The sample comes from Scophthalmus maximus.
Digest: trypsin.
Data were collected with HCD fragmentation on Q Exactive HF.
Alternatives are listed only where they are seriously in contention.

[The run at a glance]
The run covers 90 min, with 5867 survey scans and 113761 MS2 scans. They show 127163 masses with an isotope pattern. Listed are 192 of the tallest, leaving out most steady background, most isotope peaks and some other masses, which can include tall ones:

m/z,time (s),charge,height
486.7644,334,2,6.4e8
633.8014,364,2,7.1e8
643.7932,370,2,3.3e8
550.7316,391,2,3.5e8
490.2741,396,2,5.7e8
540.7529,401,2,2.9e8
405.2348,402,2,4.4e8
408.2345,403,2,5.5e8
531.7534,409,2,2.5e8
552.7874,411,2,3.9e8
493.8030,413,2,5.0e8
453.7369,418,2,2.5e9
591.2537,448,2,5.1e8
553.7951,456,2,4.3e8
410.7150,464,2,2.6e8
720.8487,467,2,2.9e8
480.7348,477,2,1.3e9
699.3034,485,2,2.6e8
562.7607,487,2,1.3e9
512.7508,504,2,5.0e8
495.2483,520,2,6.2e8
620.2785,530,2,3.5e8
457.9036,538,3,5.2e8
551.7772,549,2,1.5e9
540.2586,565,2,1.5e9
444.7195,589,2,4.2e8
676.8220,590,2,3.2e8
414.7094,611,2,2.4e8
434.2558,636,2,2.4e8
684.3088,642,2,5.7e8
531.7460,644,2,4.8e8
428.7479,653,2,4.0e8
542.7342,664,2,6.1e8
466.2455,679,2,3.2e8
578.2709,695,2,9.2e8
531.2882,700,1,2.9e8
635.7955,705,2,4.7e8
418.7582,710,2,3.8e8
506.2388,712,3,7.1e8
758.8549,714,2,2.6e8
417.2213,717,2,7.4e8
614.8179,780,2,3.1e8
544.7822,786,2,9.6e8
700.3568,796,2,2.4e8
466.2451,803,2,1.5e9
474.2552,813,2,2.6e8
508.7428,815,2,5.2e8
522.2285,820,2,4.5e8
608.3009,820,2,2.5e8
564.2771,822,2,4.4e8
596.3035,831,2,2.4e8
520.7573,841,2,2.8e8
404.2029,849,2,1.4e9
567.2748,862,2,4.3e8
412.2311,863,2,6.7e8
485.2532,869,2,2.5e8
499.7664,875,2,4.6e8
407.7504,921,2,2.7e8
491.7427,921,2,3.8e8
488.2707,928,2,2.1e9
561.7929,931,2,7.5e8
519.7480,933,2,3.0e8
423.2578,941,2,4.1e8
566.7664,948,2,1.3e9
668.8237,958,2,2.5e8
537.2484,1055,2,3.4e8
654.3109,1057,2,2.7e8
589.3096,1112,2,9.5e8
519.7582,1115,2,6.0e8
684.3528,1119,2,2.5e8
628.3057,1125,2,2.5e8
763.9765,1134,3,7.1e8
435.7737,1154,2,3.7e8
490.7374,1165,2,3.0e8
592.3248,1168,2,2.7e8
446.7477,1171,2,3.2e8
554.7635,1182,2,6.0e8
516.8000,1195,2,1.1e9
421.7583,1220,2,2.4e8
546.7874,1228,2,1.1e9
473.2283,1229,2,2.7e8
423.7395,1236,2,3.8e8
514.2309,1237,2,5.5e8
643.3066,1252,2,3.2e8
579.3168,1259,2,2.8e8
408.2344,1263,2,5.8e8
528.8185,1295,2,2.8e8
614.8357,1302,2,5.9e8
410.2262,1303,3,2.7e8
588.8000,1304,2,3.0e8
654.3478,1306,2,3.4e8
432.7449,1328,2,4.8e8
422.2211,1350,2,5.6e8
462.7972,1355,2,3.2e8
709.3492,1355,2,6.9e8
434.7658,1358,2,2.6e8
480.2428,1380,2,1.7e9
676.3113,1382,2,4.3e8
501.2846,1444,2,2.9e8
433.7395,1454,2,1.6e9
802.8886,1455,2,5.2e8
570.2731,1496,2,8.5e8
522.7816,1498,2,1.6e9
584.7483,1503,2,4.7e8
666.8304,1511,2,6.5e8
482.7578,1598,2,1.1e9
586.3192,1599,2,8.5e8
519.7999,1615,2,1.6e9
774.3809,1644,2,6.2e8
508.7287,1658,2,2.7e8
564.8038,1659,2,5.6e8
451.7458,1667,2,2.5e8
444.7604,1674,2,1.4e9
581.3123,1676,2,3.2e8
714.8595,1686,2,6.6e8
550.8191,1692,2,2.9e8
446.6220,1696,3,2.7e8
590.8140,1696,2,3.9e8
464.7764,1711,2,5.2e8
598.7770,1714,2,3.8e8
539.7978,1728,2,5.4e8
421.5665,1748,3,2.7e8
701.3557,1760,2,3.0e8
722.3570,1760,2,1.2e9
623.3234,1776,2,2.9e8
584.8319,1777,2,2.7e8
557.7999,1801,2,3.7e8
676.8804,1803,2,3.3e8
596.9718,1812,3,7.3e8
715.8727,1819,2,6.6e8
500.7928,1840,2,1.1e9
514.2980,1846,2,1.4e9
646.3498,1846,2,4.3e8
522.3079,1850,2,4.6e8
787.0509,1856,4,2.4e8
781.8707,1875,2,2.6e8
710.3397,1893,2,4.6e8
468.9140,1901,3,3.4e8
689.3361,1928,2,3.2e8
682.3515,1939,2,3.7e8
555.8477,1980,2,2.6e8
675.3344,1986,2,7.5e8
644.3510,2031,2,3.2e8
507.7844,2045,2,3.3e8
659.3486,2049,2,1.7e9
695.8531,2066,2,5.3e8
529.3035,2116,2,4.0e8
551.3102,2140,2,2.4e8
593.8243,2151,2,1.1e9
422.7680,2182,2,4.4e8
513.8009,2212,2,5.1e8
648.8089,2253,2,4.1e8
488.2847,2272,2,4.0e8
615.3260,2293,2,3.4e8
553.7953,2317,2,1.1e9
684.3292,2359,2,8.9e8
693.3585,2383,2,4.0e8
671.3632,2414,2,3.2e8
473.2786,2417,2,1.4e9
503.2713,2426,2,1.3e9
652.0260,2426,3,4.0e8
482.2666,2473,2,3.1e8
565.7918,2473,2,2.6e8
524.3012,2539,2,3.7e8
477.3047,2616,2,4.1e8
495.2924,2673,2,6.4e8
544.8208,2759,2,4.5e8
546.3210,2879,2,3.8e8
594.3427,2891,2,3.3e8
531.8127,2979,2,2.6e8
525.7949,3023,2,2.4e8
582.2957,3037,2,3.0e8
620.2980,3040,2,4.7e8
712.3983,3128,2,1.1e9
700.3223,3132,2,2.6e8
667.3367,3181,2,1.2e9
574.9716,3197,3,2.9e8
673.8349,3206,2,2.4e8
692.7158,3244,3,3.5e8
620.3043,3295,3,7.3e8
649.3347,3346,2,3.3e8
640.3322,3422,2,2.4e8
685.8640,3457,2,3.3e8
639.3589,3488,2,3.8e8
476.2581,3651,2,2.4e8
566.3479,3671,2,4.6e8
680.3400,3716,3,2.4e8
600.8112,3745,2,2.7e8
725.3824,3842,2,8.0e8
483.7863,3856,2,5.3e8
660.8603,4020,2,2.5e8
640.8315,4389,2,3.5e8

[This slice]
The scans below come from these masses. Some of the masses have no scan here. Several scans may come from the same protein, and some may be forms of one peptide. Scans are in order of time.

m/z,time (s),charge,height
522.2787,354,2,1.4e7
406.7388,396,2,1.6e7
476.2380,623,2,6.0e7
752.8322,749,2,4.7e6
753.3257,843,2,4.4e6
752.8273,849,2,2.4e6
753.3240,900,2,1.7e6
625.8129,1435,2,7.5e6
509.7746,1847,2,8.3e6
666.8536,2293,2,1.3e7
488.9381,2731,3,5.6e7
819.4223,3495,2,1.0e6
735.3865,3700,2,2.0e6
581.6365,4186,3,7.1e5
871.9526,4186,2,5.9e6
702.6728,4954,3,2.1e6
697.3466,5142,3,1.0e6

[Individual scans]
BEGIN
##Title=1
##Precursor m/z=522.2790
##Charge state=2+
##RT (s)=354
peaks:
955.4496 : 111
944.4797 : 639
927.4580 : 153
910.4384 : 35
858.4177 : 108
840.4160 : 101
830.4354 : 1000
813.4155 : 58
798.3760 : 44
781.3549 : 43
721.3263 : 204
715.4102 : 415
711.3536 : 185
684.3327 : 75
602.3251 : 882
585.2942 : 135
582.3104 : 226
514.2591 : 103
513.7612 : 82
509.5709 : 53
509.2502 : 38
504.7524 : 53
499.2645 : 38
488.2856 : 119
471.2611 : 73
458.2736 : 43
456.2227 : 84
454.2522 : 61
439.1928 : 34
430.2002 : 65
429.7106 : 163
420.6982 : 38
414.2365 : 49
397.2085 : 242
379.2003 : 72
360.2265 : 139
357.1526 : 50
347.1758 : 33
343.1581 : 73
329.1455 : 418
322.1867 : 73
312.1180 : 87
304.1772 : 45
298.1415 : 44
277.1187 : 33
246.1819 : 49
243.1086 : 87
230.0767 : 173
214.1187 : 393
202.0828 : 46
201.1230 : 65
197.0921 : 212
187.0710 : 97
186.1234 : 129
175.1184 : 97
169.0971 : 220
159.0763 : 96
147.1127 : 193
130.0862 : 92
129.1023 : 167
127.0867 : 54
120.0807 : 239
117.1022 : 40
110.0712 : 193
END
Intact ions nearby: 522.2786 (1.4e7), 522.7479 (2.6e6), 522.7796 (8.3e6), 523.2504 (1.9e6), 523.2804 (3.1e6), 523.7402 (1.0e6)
Sequences that fit:
#1 VNDINQNVK: very high, 99%
Identified fragments:
830.4354,y7
602.3251,y5
944.4797,y8
329.1455,b3
715.4102,y6
214.1187,b2
197.0921,b2-NH3
147.1127,y1
230.0767,int. ND
129.1023,y1-H2O
927.4580,y8-NH3
360.2265,y3
585.2942,y5-NH3
186.1234,a2
488.2856,y4
514.2591,prec-NH3++ iso1
130.0862,y1-NH3
312.1180,b3-NH3
243.1086,int. NQ
456.2227,int. NQNV
513.7612,prec-NH3++
684.3327,b6
471.2611,y4-NH3
813.4155,y7-NH3
357.1526,int. NQN
246.1819,y2
202.0828,int. ND-CO
798.3760,b7
781.3549,b7-NH3

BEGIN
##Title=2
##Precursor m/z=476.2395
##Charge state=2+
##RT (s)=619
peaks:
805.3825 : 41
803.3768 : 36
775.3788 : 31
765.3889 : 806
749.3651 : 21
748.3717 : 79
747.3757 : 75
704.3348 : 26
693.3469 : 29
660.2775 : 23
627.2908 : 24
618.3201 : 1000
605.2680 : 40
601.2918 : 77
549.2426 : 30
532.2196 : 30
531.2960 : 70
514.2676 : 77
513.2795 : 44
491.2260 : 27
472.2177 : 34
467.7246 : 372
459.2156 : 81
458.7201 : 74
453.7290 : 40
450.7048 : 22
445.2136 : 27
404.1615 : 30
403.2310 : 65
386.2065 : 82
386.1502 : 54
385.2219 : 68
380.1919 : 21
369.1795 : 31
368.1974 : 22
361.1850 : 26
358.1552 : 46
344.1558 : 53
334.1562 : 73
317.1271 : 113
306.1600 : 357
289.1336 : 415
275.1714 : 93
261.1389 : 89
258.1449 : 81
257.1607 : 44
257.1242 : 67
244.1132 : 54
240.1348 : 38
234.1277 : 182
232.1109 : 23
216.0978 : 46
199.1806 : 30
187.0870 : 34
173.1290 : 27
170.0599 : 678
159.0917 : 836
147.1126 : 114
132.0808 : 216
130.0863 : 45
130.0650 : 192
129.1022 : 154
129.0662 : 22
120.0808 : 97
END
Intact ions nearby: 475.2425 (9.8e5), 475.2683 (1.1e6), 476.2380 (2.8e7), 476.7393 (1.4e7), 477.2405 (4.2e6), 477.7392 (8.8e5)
Sequences that fit:
#1 WFSQQQK: very high, 99%
Identified fragments:
618.3201,y5
159.0917,immonium W
765.3889,y6
467.7246,prec-NH3++
306.1600,a2
129.1022,y1-H2O
147.1126,y1
120.0808,immonium F
275.1714,y2
386.2065,y3-NH3
258.1449,y2-NH3
748.3717,y6-NH3
601.2918,y5-NH3
514.2676,y4-NH3
747.3757,y6-H2O
334.1562,b2
531.2960,y4
385.2219,y3-H2O
257.1242,int. QQ
403.2310,y3
344.1558,int. SQQ
216.0978,int. SQ
130.0863,y1-NH3
513.2795,y4-H2O
257.1607,y2-H2O
472.2177,int. SQQQ
549.2426,b4
532.2196,b4-NH3
491.2260,int. FSQQ
660.2775,b5-NH3

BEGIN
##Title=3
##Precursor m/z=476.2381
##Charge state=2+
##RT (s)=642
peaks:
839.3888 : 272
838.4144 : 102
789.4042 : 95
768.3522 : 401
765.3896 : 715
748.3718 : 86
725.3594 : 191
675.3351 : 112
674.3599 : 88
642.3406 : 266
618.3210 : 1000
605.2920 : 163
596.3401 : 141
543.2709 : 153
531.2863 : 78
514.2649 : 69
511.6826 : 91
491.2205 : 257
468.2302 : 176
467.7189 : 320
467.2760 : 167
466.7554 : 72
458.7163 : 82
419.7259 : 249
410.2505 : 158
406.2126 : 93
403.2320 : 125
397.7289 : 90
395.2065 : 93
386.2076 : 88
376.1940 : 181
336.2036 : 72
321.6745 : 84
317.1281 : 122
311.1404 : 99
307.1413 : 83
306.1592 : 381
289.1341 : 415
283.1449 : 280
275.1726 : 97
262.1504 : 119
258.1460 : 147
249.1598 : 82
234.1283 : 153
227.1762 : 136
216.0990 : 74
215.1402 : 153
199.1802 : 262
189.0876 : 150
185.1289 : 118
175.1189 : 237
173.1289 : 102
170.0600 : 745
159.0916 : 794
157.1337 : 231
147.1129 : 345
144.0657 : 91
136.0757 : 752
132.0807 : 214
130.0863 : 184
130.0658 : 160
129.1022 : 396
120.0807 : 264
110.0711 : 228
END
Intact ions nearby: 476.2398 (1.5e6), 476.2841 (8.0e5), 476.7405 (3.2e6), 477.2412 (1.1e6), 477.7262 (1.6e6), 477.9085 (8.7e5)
Same precursor as scan 2 and at about the same time. The peaks in common include scan 2's y1, y2, y3, y4, y5 and y6.
Sequences that fit:
#1 WFSQQQK: very high, 99%
Identified fragments:
618.3210,y5
159.0916,immonium W
765.3896,y6
129.1022,y1-H2O
306.1592,a2
147.1129,y1
467.7189,prec-NH3++
120.0807,immonium F
130.0863,y1-NH3
258.1460,y2-NH3
403.2320,y3
275.1726,y2
386.2076,y3-NH3
748.3718,y6-NH3
531.2863,y4
514.2649,y4-NH3

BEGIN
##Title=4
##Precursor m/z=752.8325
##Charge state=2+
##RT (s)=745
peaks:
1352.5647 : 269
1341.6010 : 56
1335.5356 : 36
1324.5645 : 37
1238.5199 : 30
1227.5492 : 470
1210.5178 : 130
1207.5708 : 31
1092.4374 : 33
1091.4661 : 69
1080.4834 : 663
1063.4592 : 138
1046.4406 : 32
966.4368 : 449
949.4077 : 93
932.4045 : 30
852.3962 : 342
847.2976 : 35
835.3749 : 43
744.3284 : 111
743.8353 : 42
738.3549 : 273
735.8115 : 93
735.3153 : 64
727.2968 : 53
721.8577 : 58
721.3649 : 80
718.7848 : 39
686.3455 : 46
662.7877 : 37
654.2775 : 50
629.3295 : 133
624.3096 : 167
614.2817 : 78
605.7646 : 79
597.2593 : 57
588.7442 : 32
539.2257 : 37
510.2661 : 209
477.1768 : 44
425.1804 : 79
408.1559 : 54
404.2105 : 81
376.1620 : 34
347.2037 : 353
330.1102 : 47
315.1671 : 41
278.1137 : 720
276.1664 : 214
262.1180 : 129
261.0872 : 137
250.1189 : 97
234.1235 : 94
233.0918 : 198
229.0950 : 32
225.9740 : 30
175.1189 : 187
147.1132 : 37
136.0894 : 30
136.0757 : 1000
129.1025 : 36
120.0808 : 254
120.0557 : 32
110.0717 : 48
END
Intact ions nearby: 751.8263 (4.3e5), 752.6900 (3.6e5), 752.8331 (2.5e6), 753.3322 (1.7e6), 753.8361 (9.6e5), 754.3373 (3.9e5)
Sequences that fit:
#1 YNFNNNNNYATR: very high, 99%
Identified fragments:
136.0757,immonium Y
278.1137,b2
1080.4834,y9
1227.5492,y10
966.4368,y8
347.2037,y3
852.3962,y7
738.3549,y6
120.0808,immonium F
276.1664,y2
510.2661,y4
175.1189,y1
624.3096,y5
1063.4592,y9-NH3
261.0872,b2-NH3
1210.5178,y10-NH3
262.1180,int. NF
250.1189,a2
234.1235,int. NF-CO
949.4077,y8-NH3
605.7646,y10-NH3++
425.1804,b3
614.2817,y10++
1341.6010,y11
408.1559,b3-NH3
835.3749,y7-NH3
662.7877,y11-NH3++
539.2257,b4
1324.5645,y11-NH3
376.1620,int. NFN
229.0950,int. NN

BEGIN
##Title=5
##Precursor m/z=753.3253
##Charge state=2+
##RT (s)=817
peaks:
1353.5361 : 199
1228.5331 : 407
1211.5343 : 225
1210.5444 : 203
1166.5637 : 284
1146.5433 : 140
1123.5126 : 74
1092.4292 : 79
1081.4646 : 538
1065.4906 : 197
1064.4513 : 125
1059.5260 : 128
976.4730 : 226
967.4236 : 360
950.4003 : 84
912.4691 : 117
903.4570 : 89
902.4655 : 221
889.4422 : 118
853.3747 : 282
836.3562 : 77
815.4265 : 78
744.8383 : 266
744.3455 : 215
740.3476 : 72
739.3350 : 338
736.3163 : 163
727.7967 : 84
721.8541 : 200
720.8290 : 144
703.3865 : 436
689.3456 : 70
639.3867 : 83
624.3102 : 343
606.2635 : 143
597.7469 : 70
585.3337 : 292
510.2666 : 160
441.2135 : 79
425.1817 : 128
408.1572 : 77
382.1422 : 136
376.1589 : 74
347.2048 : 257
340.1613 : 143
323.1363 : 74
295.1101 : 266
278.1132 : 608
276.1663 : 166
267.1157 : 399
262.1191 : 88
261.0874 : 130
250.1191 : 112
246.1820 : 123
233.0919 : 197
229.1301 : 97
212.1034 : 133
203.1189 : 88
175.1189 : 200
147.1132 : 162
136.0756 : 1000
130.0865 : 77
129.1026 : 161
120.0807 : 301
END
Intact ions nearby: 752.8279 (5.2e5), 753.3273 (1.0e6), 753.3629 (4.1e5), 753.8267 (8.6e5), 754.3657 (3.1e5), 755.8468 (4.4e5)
Relative to scan 4, this peptide measures about 0.99 Da heavier. Shared peaks include scan 4's b2, b3, y1, y2, y3, y4 and y5. Moved by the same mass: that scan's y6 to 739.3350, y7 to 853.3747, y8 to 967.4236, y9 to 1081.4646, y10 to 1228.5331.
Sequences that fit:
#1 YNFNNNN(+0.98)NYATR: high, 95%
Identified fragments:
136.0756,immonium Y
278.1132,b2
1081.4646,y9
1228.5331,y10
967.4236,y8
624.3102,y5
739.3350,y6
120.0807,immonium F
853.3747,y7
347.2048,y3
175.1189,y1
276.1663,y2
510.2666,y4
261.0874,b2-NH3
425.1817,b3
250.1191,a2
262.1191,int. NF
950.4003,y8-NH3
836.3562,y7-NH3
408.1572,b3-NH3
376.1589,int. NFN

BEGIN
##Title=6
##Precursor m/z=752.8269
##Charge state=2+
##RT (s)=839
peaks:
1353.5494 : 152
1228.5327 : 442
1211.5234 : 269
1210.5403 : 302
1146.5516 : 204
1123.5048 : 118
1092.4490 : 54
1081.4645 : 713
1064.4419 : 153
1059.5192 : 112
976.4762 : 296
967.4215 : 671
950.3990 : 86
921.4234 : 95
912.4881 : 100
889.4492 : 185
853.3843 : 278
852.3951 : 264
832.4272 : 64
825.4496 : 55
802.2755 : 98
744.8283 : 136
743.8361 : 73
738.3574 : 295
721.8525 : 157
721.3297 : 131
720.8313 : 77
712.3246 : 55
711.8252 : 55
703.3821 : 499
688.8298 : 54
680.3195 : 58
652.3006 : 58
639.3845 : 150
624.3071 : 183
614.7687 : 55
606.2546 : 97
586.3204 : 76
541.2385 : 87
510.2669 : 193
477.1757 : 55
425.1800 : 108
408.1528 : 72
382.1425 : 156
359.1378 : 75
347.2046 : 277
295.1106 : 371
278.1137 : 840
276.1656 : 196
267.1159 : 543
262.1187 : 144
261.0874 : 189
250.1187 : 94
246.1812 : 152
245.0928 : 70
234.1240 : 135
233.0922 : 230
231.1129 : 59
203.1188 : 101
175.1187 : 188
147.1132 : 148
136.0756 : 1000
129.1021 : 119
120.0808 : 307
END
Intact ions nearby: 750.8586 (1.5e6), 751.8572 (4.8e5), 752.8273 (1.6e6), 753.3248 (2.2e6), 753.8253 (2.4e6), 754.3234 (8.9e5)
Same precursor as scan 4, but 2 min later. The peaks in common include scan 4's b3, y1, y2, y3, y4, y5, y6 and y7.
Sequences that fit:
#1 YNFNNNNNYATR: high, 90%
Identified fragments:
136.0756,immonium Y
278.1137,b2
120.0808,immonium F
1210.5403,y10-NH3
738.3574,y6
347.2046,y3
852.3951,y7
276.1656,y2
510.2669,y4
261.0874,b2-NH3
175.1187,y1
624.3071,y5
721.3297,y6-NH3
425.1800,b3
250.1187,a2
743.8361,prec-H2O++
408.1528,b3-NH3

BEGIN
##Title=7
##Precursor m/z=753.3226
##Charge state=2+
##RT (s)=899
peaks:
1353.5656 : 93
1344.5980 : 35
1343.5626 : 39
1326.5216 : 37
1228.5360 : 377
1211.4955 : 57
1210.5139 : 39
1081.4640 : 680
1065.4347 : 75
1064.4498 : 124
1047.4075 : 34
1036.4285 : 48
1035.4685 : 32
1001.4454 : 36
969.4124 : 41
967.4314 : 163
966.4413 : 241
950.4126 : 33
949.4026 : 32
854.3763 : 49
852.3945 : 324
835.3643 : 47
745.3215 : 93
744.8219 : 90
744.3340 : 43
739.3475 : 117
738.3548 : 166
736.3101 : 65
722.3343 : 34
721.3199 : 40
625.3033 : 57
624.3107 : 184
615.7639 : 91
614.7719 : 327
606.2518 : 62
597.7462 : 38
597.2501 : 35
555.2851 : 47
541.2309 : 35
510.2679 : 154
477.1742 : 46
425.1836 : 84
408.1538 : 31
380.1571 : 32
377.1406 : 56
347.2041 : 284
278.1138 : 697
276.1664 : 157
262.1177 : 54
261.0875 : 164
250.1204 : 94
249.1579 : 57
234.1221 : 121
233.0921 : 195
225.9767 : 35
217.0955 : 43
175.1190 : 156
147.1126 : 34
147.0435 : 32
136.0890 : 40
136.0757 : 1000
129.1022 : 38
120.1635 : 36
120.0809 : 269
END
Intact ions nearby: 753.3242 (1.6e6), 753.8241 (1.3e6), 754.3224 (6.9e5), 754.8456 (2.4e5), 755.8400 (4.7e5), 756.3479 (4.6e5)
Sequences that fit:
#1 YNFNN(+0.98)NNNYATR: low, 50%
#2 YNFN(+0.98)NNNNYATR: low, 50%
The doubt is over which residue is modified.
Identified fragments, taking the likeliest candidate:
136.0757,immonium Y
278.1138,b2
1081.4640,y9
1228.5360,y10
614.7719,y10++
852.3945,y7
347.2041,y3
120.0809,immonium F
624.3107,y5
738.3548,y6
261.0875,b2-NH3
967.4314,y8
276.1664,y2
175.1190,y1
510.2679,y4
1064.4498,y9-NH3
234.1221,int. NF-CO
250.1204,a2
425.1836,b3
606.2518,y10-NH3++
262.1177,int. NF
835.3643,y7-NH3
1210.5139,y10-H2O
408.1538,b3-NH3

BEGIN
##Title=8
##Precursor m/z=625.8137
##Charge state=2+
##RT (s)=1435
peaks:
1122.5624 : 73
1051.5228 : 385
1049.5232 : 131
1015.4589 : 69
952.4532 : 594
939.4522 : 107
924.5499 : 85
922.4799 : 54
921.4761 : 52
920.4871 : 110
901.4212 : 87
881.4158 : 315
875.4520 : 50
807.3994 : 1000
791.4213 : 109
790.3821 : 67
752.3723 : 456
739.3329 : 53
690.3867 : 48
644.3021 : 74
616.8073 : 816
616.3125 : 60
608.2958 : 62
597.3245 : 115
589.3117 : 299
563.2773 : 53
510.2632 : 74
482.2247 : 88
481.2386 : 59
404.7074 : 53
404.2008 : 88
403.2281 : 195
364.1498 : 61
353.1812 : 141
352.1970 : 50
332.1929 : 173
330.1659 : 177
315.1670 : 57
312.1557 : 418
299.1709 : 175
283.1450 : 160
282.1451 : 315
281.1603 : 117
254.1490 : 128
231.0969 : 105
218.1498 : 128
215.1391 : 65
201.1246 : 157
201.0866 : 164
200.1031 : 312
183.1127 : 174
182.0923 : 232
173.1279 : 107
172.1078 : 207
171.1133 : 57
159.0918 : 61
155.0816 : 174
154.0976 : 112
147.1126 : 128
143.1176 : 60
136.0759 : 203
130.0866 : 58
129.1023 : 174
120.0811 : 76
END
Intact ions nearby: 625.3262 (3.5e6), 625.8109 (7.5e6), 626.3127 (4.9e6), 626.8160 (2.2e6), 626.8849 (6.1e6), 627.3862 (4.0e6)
Sequences that fit:
#1 QAVAEYWANAK: very high, 99%
Identified fragments:
616.8073,prec-H2O++
952.4532,y8
752.3723,y6
1051.5228,y9
282.1451,b3-NH3
881.4158,y7
200.1031,b2
589.3117,y5
182.0923,b2-H2O
172.1078,a2
136.0759,immonium Y
403.2281,y4
299.1709,b3
129.1023,y1-H2O
332.1929,y3
201.0866,int. AE
201.1246,y2-NH3
353.1812,b4-NH3
147.1126,y1
218.1498,y2
281.1603,b3-H2O
482.2247,b5-NH3
901.4212,b8-H2O
644.3021,b6-H2O
1122.5624,y10
1015.4589,b9-H2O
364.1498,int. AEY
159.0918,immonium W
143.1176,int. AV-CO
481.2386,b5-H2O
130.0866,y1-NH3
315.1670,y3-NH3
171.1133,int. AV
352.1970,b4-H2O

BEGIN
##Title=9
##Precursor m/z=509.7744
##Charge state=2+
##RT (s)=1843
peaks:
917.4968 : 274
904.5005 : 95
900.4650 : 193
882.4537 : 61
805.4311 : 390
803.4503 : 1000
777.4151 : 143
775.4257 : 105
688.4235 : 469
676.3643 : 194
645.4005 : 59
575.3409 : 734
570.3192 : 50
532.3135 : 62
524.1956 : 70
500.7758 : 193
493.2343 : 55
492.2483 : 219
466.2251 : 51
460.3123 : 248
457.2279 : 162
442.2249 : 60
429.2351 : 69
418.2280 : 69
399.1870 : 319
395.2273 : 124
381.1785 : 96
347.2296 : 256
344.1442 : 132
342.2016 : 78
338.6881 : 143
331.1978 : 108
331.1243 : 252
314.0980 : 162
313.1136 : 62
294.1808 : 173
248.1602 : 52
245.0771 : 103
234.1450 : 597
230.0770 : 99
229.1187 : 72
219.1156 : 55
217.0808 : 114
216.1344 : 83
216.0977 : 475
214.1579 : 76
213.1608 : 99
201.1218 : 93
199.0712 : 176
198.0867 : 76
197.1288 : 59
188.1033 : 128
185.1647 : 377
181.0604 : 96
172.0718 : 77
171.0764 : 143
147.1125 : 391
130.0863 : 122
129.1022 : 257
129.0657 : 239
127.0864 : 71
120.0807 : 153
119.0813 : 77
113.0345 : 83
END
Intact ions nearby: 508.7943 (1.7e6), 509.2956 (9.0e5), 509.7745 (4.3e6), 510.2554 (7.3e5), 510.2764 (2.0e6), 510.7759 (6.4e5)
Sequences that fit:
#1 TNDLDLLSK: very high, 99%
Identified fragments:
803.4503,y7
575.3409,y5
234.1450,y2
216.0977,b2
688.4235,y6
147.1125,y1
917.4968,y8
129.1022,y1-H2O
347.2296,y3
331.1243,b3
460.3123,y4
900.4650,y8-NH3
199.0712,b2-NH3
457.2279,int. DLDL
314.0980,b3-NH3
344.1442,int. DLD
188.1033,a2
130.0863,y1-NH3
230.0770,int. ND
201.1218,int. LS
216.1344,y2-H2O
342.2016,int. LDL
198.0867,b2-H2O
229.1187,int. DL
429.2351,int. DLLS
313.1136,b3-H2O

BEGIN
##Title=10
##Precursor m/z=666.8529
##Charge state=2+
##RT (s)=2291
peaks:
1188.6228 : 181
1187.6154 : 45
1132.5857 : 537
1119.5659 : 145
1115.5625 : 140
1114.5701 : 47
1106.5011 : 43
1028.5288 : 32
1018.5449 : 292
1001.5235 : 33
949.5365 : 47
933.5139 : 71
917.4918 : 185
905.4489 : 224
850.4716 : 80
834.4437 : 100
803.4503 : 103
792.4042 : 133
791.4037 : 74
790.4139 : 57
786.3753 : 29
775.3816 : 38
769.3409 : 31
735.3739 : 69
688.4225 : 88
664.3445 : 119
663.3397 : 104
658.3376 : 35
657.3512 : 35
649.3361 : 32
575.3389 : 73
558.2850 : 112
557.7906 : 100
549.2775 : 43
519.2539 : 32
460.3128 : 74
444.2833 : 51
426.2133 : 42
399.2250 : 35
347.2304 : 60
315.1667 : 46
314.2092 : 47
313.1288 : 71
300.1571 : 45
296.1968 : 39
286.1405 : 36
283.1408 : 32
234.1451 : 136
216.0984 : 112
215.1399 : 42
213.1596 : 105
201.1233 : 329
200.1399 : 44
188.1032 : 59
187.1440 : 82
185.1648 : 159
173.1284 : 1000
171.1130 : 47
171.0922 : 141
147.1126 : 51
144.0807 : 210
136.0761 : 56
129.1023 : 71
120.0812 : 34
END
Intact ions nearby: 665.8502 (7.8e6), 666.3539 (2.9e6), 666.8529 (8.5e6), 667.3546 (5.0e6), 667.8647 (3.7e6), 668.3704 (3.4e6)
Relative to scan 9, the neutral mass is about 314.16 Da heavier. Shared peaks include scan 9's y1, y2, y3, y4, y5, y6, y7 and y8.
Sequences that fit:
#1 TVNTNDLDLLSK: very high, 99%
Identified fragments:
173.1284,a2
1132.5857,y10
201.1233,b2
1018.5449,y9
917.4918,y8
1115.5625,y10-NH3
234.1451,y2
216.0984,int. NT
558.2850,y10-NH3++
803.4503,y7
557.7906,y10-H2O++
688.4225,y6
460.3128,y4
575.3389,y5
129.1023,y1-H2O
347.2304,y3
188.1032,int. NT-CO
147.1126,y1
1114.5701,y10-H2O
314.2092,int. LLS
315.1667,b3
296.1968,int. LLS-H2O
658.3376,prec-NH3++
1001.5235,y9-NH3

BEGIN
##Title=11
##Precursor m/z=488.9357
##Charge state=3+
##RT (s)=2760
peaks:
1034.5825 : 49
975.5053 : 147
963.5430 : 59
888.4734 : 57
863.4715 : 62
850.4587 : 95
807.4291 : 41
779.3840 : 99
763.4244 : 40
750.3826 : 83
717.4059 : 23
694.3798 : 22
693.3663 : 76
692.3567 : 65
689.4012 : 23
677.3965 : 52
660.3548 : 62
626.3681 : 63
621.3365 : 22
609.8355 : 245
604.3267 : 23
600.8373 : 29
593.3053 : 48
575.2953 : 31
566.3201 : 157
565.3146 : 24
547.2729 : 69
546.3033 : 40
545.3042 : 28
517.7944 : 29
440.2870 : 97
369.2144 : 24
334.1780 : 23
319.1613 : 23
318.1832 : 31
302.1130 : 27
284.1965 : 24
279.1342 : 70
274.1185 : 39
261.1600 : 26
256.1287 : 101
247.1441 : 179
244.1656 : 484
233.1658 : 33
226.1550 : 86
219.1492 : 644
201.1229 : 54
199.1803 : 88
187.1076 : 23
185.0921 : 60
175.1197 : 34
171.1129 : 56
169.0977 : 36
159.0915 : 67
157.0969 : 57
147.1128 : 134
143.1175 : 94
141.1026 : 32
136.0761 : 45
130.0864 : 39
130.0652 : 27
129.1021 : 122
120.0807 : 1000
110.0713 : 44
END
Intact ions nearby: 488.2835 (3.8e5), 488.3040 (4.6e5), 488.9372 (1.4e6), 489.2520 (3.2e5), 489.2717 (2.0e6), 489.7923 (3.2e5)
Sequences that fit:
#1 FVSPALSHWPVPK: high, 90%
Identified fragments:
120.0807,immonium F
219.1492,a2
244.1656,y2
609.8355,y11++
247.1441,b2
566.3201,y10++
147.1128,y1
129.1021,y1-H2O
256.1287,int. SPA
440.2870,y4
850.4587,y7
226.1550,y2-H2O
159.0915,immonium W
692.3567,int. PALSHW
626.3681,y5
185.0921,int. SP
963.5430,y8
157.0969,int. SP-CO
201.1229,int. LS
1034.5825,y9
110.0713,immonium H
763.4244,y6
130.0864,y1-NH3
169.0977,int. PA
141.1026,int. PA-CO
600.8373,y11-H2O++
517.7944,y9++
369.2144,int. SPAL
334.1780,b3
187.1076,int. VS

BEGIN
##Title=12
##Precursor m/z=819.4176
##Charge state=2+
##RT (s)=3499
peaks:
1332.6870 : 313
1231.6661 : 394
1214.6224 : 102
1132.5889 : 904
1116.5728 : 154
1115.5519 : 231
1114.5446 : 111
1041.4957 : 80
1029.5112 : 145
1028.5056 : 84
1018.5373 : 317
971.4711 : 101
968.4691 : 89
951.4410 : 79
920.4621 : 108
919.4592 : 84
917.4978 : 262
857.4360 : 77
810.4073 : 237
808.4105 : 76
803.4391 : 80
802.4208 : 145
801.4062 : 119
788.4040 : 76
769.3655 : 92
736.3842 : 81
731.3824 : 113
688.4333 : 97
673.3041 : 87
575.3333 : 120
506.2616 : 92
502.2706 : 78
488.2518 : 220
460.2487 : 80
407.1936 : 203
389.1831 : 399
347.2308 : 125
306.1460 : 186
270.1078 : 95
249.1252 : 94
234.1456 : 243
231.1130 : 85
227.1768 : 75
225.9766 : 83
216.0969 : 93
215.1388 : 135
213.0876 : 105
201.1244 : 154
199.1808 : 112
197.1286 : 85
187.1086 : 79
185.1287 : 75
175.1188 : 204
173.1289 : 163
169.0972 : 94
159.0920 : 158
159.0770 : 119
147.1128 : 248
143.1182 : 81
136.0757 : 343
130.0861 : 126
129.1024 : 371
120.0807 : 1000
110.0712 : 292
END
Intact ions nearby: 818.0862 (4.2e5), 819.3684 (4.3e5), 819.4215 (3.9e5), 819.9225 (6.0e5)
Against scan 10, this peptide measures about 305.13 Da heavier. The peaks in common include that scan's y1, y2, y3, y5, y6, y8, y9 and y10. Shifted by that mass: that scan's b2 to 506.2616 (b5 here).
Sequences that fit:
#1 TGFTVNTNDLDLLSK: high, 90%
Identified fragments:
120.0807,immonium F
1132.5889,y10
389.1831,b4-H2O
1231.6661,y11
129.1024,y1-H2O
1018.5373,y9
1332.6870,y12
917.4978,y8
147.1128,y1
234.1456,y2
810.4073,prec-H2O++
1115.5519,y10-NH3
488.2518,b5-H2O
407.1936,b4
306.1460,b3
173.1289,int. TV-CO
201.1244,int. TV
130.0861,y1-NH3
347.2308,y3
575.3333,y5
159.0770,b2
731.3824,y13-H2O++
199.1808,int. LL-CO
1214.6224,y11-NH3
688.4333,y6
249.1252,int. FT
216.0969,int. NT
506.2616,b5
231.1130,int. FT-H2O
227.1768,int. LL

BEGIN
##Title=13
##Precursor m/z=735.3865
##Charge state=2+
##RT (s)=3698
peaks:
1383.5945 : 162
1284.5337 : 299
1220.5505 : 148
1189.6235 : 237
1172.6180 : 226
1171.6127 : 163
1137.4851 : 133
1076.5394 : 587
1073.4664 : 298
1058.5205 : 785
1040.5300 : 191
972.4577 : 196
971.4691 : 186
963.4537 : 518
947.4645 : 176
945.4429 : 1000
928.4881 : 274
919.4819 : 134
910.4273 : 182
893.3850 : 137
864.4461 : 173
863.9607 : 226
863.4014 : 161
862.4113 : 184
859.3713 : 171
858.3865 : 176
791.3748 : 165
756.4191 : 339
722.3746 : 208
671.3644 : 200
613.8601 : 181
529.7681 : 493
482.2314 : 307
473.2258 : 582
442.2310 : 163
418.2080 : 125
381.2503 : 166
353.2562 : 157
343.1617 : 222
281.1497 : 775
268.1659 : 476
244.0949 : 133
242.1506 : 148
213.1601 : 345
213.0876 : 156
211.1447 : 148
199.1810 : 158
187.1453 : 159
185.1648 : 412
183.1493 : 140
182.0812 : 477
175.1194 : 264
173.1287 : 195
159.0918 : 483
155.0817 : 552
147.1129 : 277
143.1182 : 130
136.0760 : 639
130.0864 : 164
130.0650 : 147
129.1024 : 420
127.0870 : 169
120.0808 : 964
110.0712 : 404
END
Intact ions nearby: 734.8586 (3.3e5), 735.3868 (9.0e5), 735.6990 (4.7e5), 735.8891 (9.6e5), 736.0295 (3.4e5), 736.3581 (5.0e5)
Sequences that fit:
#1 VGGGFGSTQATIIVY: very high, 99%
Identified fragments:
945.4429,b11-H2O
120.0808,immonium F
1058.5205,b12-H2O
281.1497,y2
136.0760,immonium Y
1076.5394,b12
963.4537,b11
182.0812,y1
129.1024,a2
1189.6235,b13
1172.6180,b13-H2O iso1
862.4113,b10
791.3748,b9
1171.6127,b13-H2O
418.2080,b5

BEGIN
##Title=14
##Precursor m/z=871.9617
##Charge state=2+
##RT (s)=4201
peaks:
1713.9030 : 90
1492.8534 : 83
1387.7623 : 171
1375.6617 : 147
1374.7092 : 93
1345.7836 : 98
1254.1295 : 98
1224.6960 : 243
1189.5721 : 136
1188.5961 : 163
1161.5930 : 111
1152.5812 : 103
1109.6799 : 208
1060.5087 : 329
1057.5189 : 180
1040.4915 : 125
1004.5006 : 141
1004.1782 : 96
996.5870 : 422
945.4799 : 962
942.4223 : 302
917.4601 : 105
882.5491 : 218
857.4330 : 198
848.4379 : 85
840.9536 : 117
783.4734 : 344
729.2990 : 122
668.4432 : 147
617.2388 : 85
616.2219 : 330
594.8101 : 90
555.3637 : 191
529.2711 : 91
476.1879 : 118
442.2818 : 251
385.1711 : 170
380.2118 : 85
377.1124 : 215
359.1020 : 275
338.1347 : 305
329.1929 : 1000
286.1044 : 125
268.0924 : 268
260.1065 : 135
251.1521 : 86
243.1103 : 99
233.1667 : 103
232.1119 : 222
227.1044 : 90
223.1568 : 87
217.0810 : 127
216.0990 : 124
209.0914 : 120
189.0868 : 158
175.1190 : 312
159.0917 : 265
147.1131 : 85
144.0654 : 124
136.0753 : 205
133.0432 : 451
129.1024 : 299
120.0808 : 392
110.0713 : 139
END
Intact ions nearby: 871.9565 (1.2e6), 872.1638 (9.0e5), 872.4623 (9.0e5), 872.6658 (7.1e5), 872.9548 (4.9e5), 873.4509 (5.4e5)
Sequences that fit:
#1 EPEYDLNVDILLPGR: high, 90%
Identified fragments:
329.1929,y3
996.5870,y9
783.4734,y7
616.2219,b5-H2O
175.1190,y1
338.1347,b3-H2O
942.4223,b8-H2O
442.2818,y4
1224.6960,y11
882.5491,y8
1109.6799,y10
136.0753,immonium Y
555.3637,y5
1387.7623,y12
668.4432,y6
729.2990,b6-H2O
209.0914,b2-H2O
227.1044,b2

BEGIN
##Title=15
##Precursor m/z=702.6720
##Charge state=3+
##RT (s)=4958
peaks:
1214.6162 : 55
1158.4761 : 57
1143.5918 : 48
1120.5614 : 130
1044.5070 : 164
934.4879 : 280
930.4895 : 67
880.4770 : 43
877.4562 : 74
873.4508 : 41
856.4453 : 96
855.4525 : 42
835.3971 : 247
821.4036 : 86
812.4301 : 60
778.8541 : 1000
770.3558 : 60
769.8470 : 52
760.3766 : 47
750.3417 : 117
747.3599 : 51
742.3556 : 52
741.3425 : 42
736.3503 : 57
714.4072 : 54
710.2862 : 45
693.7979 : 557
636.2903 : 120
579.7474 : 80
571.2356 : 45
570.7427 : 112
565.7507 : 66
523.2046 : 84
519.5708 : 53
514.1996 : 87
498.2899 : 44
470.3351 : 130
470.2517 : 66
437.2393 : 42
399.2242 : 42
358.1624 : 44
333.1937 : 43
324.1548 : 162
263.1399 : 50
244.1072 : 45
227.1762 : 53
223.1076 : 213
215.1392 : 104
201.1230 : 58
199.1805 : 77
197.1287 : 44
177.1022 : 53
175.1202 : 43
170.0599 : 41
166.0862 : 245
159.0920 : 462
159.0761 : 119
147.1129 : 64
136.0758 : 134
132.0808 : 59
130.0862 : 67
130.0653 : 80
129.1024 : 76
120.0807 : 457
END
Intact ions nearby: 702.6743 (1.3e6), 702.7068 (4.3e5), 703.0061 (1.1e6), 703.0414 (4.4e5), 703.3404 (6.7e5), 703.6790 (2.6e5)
Sequences that fit:
#1 DRDHDATM(+15.99)SILDIGLLTGF: high, 90%
Identified fragments:
778.8541,b14++
693.7979,b12++
120.0807,immonium F
835.3971,b15++
166.0862,y1
223.1076,y2
324.1548,y3
636.2903,b11++
159.0761,int. TG
750.3417,b13++
570.7427,b10-H2O++
215.1392,int. LT
514.1996,b9-H2O++
523.2046,b9++
579.7474,b10++
199.1805,int. IL-CO
770.3558,b14-H2O++ iso1
201.1230,int. SI
1158.4761,b10
227.1762,int. IL
769.8470,b14-H2O++
571.2356,b10-NH3++
710.2862,b6
197.1287,int. LT-H2O
399.2242,int. LDIG
437.2393,y4
741.3425,b13-H2O++

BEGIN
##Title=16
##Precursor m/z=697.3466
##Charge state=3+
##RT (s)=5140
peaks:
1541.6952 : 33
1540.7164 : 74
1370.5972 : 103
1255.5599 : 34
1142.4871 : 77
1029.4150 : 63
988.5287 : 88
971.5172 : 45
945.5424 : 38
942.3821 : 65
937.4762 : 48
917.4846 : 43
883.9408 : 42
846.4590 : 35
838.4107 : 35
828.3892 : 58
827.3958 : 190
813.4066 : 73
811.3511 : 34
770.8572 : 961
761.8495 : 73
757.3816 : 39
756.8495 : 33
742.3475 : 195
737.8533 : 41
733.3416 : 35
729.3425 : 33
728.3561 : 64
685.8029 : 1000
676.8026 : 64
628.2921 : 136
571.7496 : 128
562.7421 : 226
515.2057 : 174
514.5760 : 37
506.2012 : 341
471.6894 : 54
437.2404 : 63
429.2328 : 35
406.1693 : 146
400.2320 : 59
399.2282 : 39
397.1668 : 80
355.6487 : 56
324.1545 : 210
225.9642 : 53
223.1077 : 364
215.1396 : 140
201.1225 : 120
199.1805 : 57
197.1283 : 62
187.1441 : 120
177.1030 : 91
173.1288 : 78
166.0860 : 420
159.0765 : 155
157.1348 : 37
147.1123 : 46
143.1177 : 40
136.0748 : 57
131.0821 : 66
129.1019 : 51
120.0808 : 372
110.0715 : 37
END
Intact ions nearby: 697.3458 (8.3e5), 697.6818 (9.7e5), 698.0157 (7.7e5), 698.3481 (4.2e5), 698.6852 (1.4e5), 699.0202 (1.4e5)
Compared with scan 15, the neutral mass is about 15.98 Da lighter. Recurring here: that scan's y1, y2, y3 and y4. Shifted by that mass, divided by the ion's charge: scan 15's b9++ to 515.2057, b10 to 1142.4871, b10++ to 571.7496, b11++ to 628.2921, b12++ to 685.8029.
Sequences that fit:
#1 DRDHDATMSILDIGLLTGF: very high, 99%
Identified fragments:
685.8029,b12++
770.8572,b14++
166.0860,y1
120.0808,immonium F
223.1077,y2
562.7421,b10-H2O++
324.1545,y3
742.3475,b13++
827.3958,b15++
515.2057,b9++
159.0765,int. TG
406.1693,b7++
215.1396,int. LT
628.2921,b11++
571.7496,b10++
187.1441,int. LT-CO
201.1225,int. SI
1370.5972,b12
397.1668,b7-H2O++
173.1288,int. SI-CO
1142.4871,b10
1540.7164,b14
761.8495,b14-H2O++
131.0821,int. TG-CO
942.3821,b8
676.8026,b12-H2O++
437.2404,y4
1029.4150,b9
197.1283,int. LT-H2O
355.6487,b6++
471.6894,b8++
883.9408,b16++
110.0715,immonium H
429.2328,int. SILD
733.3416,b13-H2O++
1255.5599,b11

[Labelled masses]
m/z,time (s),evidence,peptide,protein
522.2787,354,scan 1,VNDINQNVK,Complement component C3 isoform 3 (A0A2U9BPE7)
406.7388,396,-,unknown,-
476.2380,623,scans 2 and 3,WFSQQQK,Complement component C3 isoform 3 (A0A2U9BPE7)
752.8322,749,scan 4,YNFNNNNNYATR,Complement component C3 isoform 3 (A0A2U9BPE7)
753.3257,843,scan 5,YNFNNNN(+0.98)NYATR,Complement component C3 isoform 3 (A0A2U9BPE7)
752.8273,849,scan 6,YNFNNNNNYATR,Complement component C3 isoform 3 (A0A2U9BPE7)
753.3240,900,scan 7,YNFNN(+0.98)NNNYATR (site uncertain),Complement component C3 isoform 3 (A0A2U9BPE7)
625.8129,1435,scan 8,QAVAEYWANAK,Complement component C3 isoform 3 (A0A2U9BPE7)
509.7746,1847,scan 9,TNDLDLLSK,Complement component C3 isoform 3 (A0A2U9BPE7)
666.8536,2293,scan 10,TVNTNDLDLLSK,Complement component C3 isoform 3 (A0A2U9BPE7)
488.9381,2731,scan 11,FVSPALSHWPVPK,Complement component C3 isoform 3 (A0A2U9BPE7)
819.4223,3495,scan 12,TGFTVNTNDLDLLSK,Complement component C3 isoform 3 (A0A2U9BPE7)
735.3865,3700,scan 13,VGGGFGSTQATIIVY,Complement component C3 isoform 3 (A0A2U9BPE7)
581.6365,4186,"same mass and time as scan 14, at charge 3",EPEYDLNVDILLPGR,Complement component C3 isoform 3 (A0A2U9BPE7)
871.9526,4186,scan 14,EPEYDLNVDILLPGR,Complement component C3 isoform 3 (A0A2U9BPE7)
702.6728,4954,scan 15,DRDHDATM(+15.99)SILDIGLLTGF,Complement component C3 isoform 3 (A0A2U9BPE7)
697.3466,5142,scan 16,DRDHDATMSILDIGLLTGF,Complement component C3 isoform 3 (A0A2U9BPE7)

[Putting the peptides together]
- Scans 1, 2, 3, 4, 5, 6, 7, 8, 9, 10, 11, 12, 13, 14, 15 and 16: 11 peptides of Complement component C3 isoform 3 (LOC118312169, A0A2U9BPE7). These scans cover residues 1205-1217, 1248-1295, 1301-1312, 1316-1324 and 1383-1413 of its 1658 residues.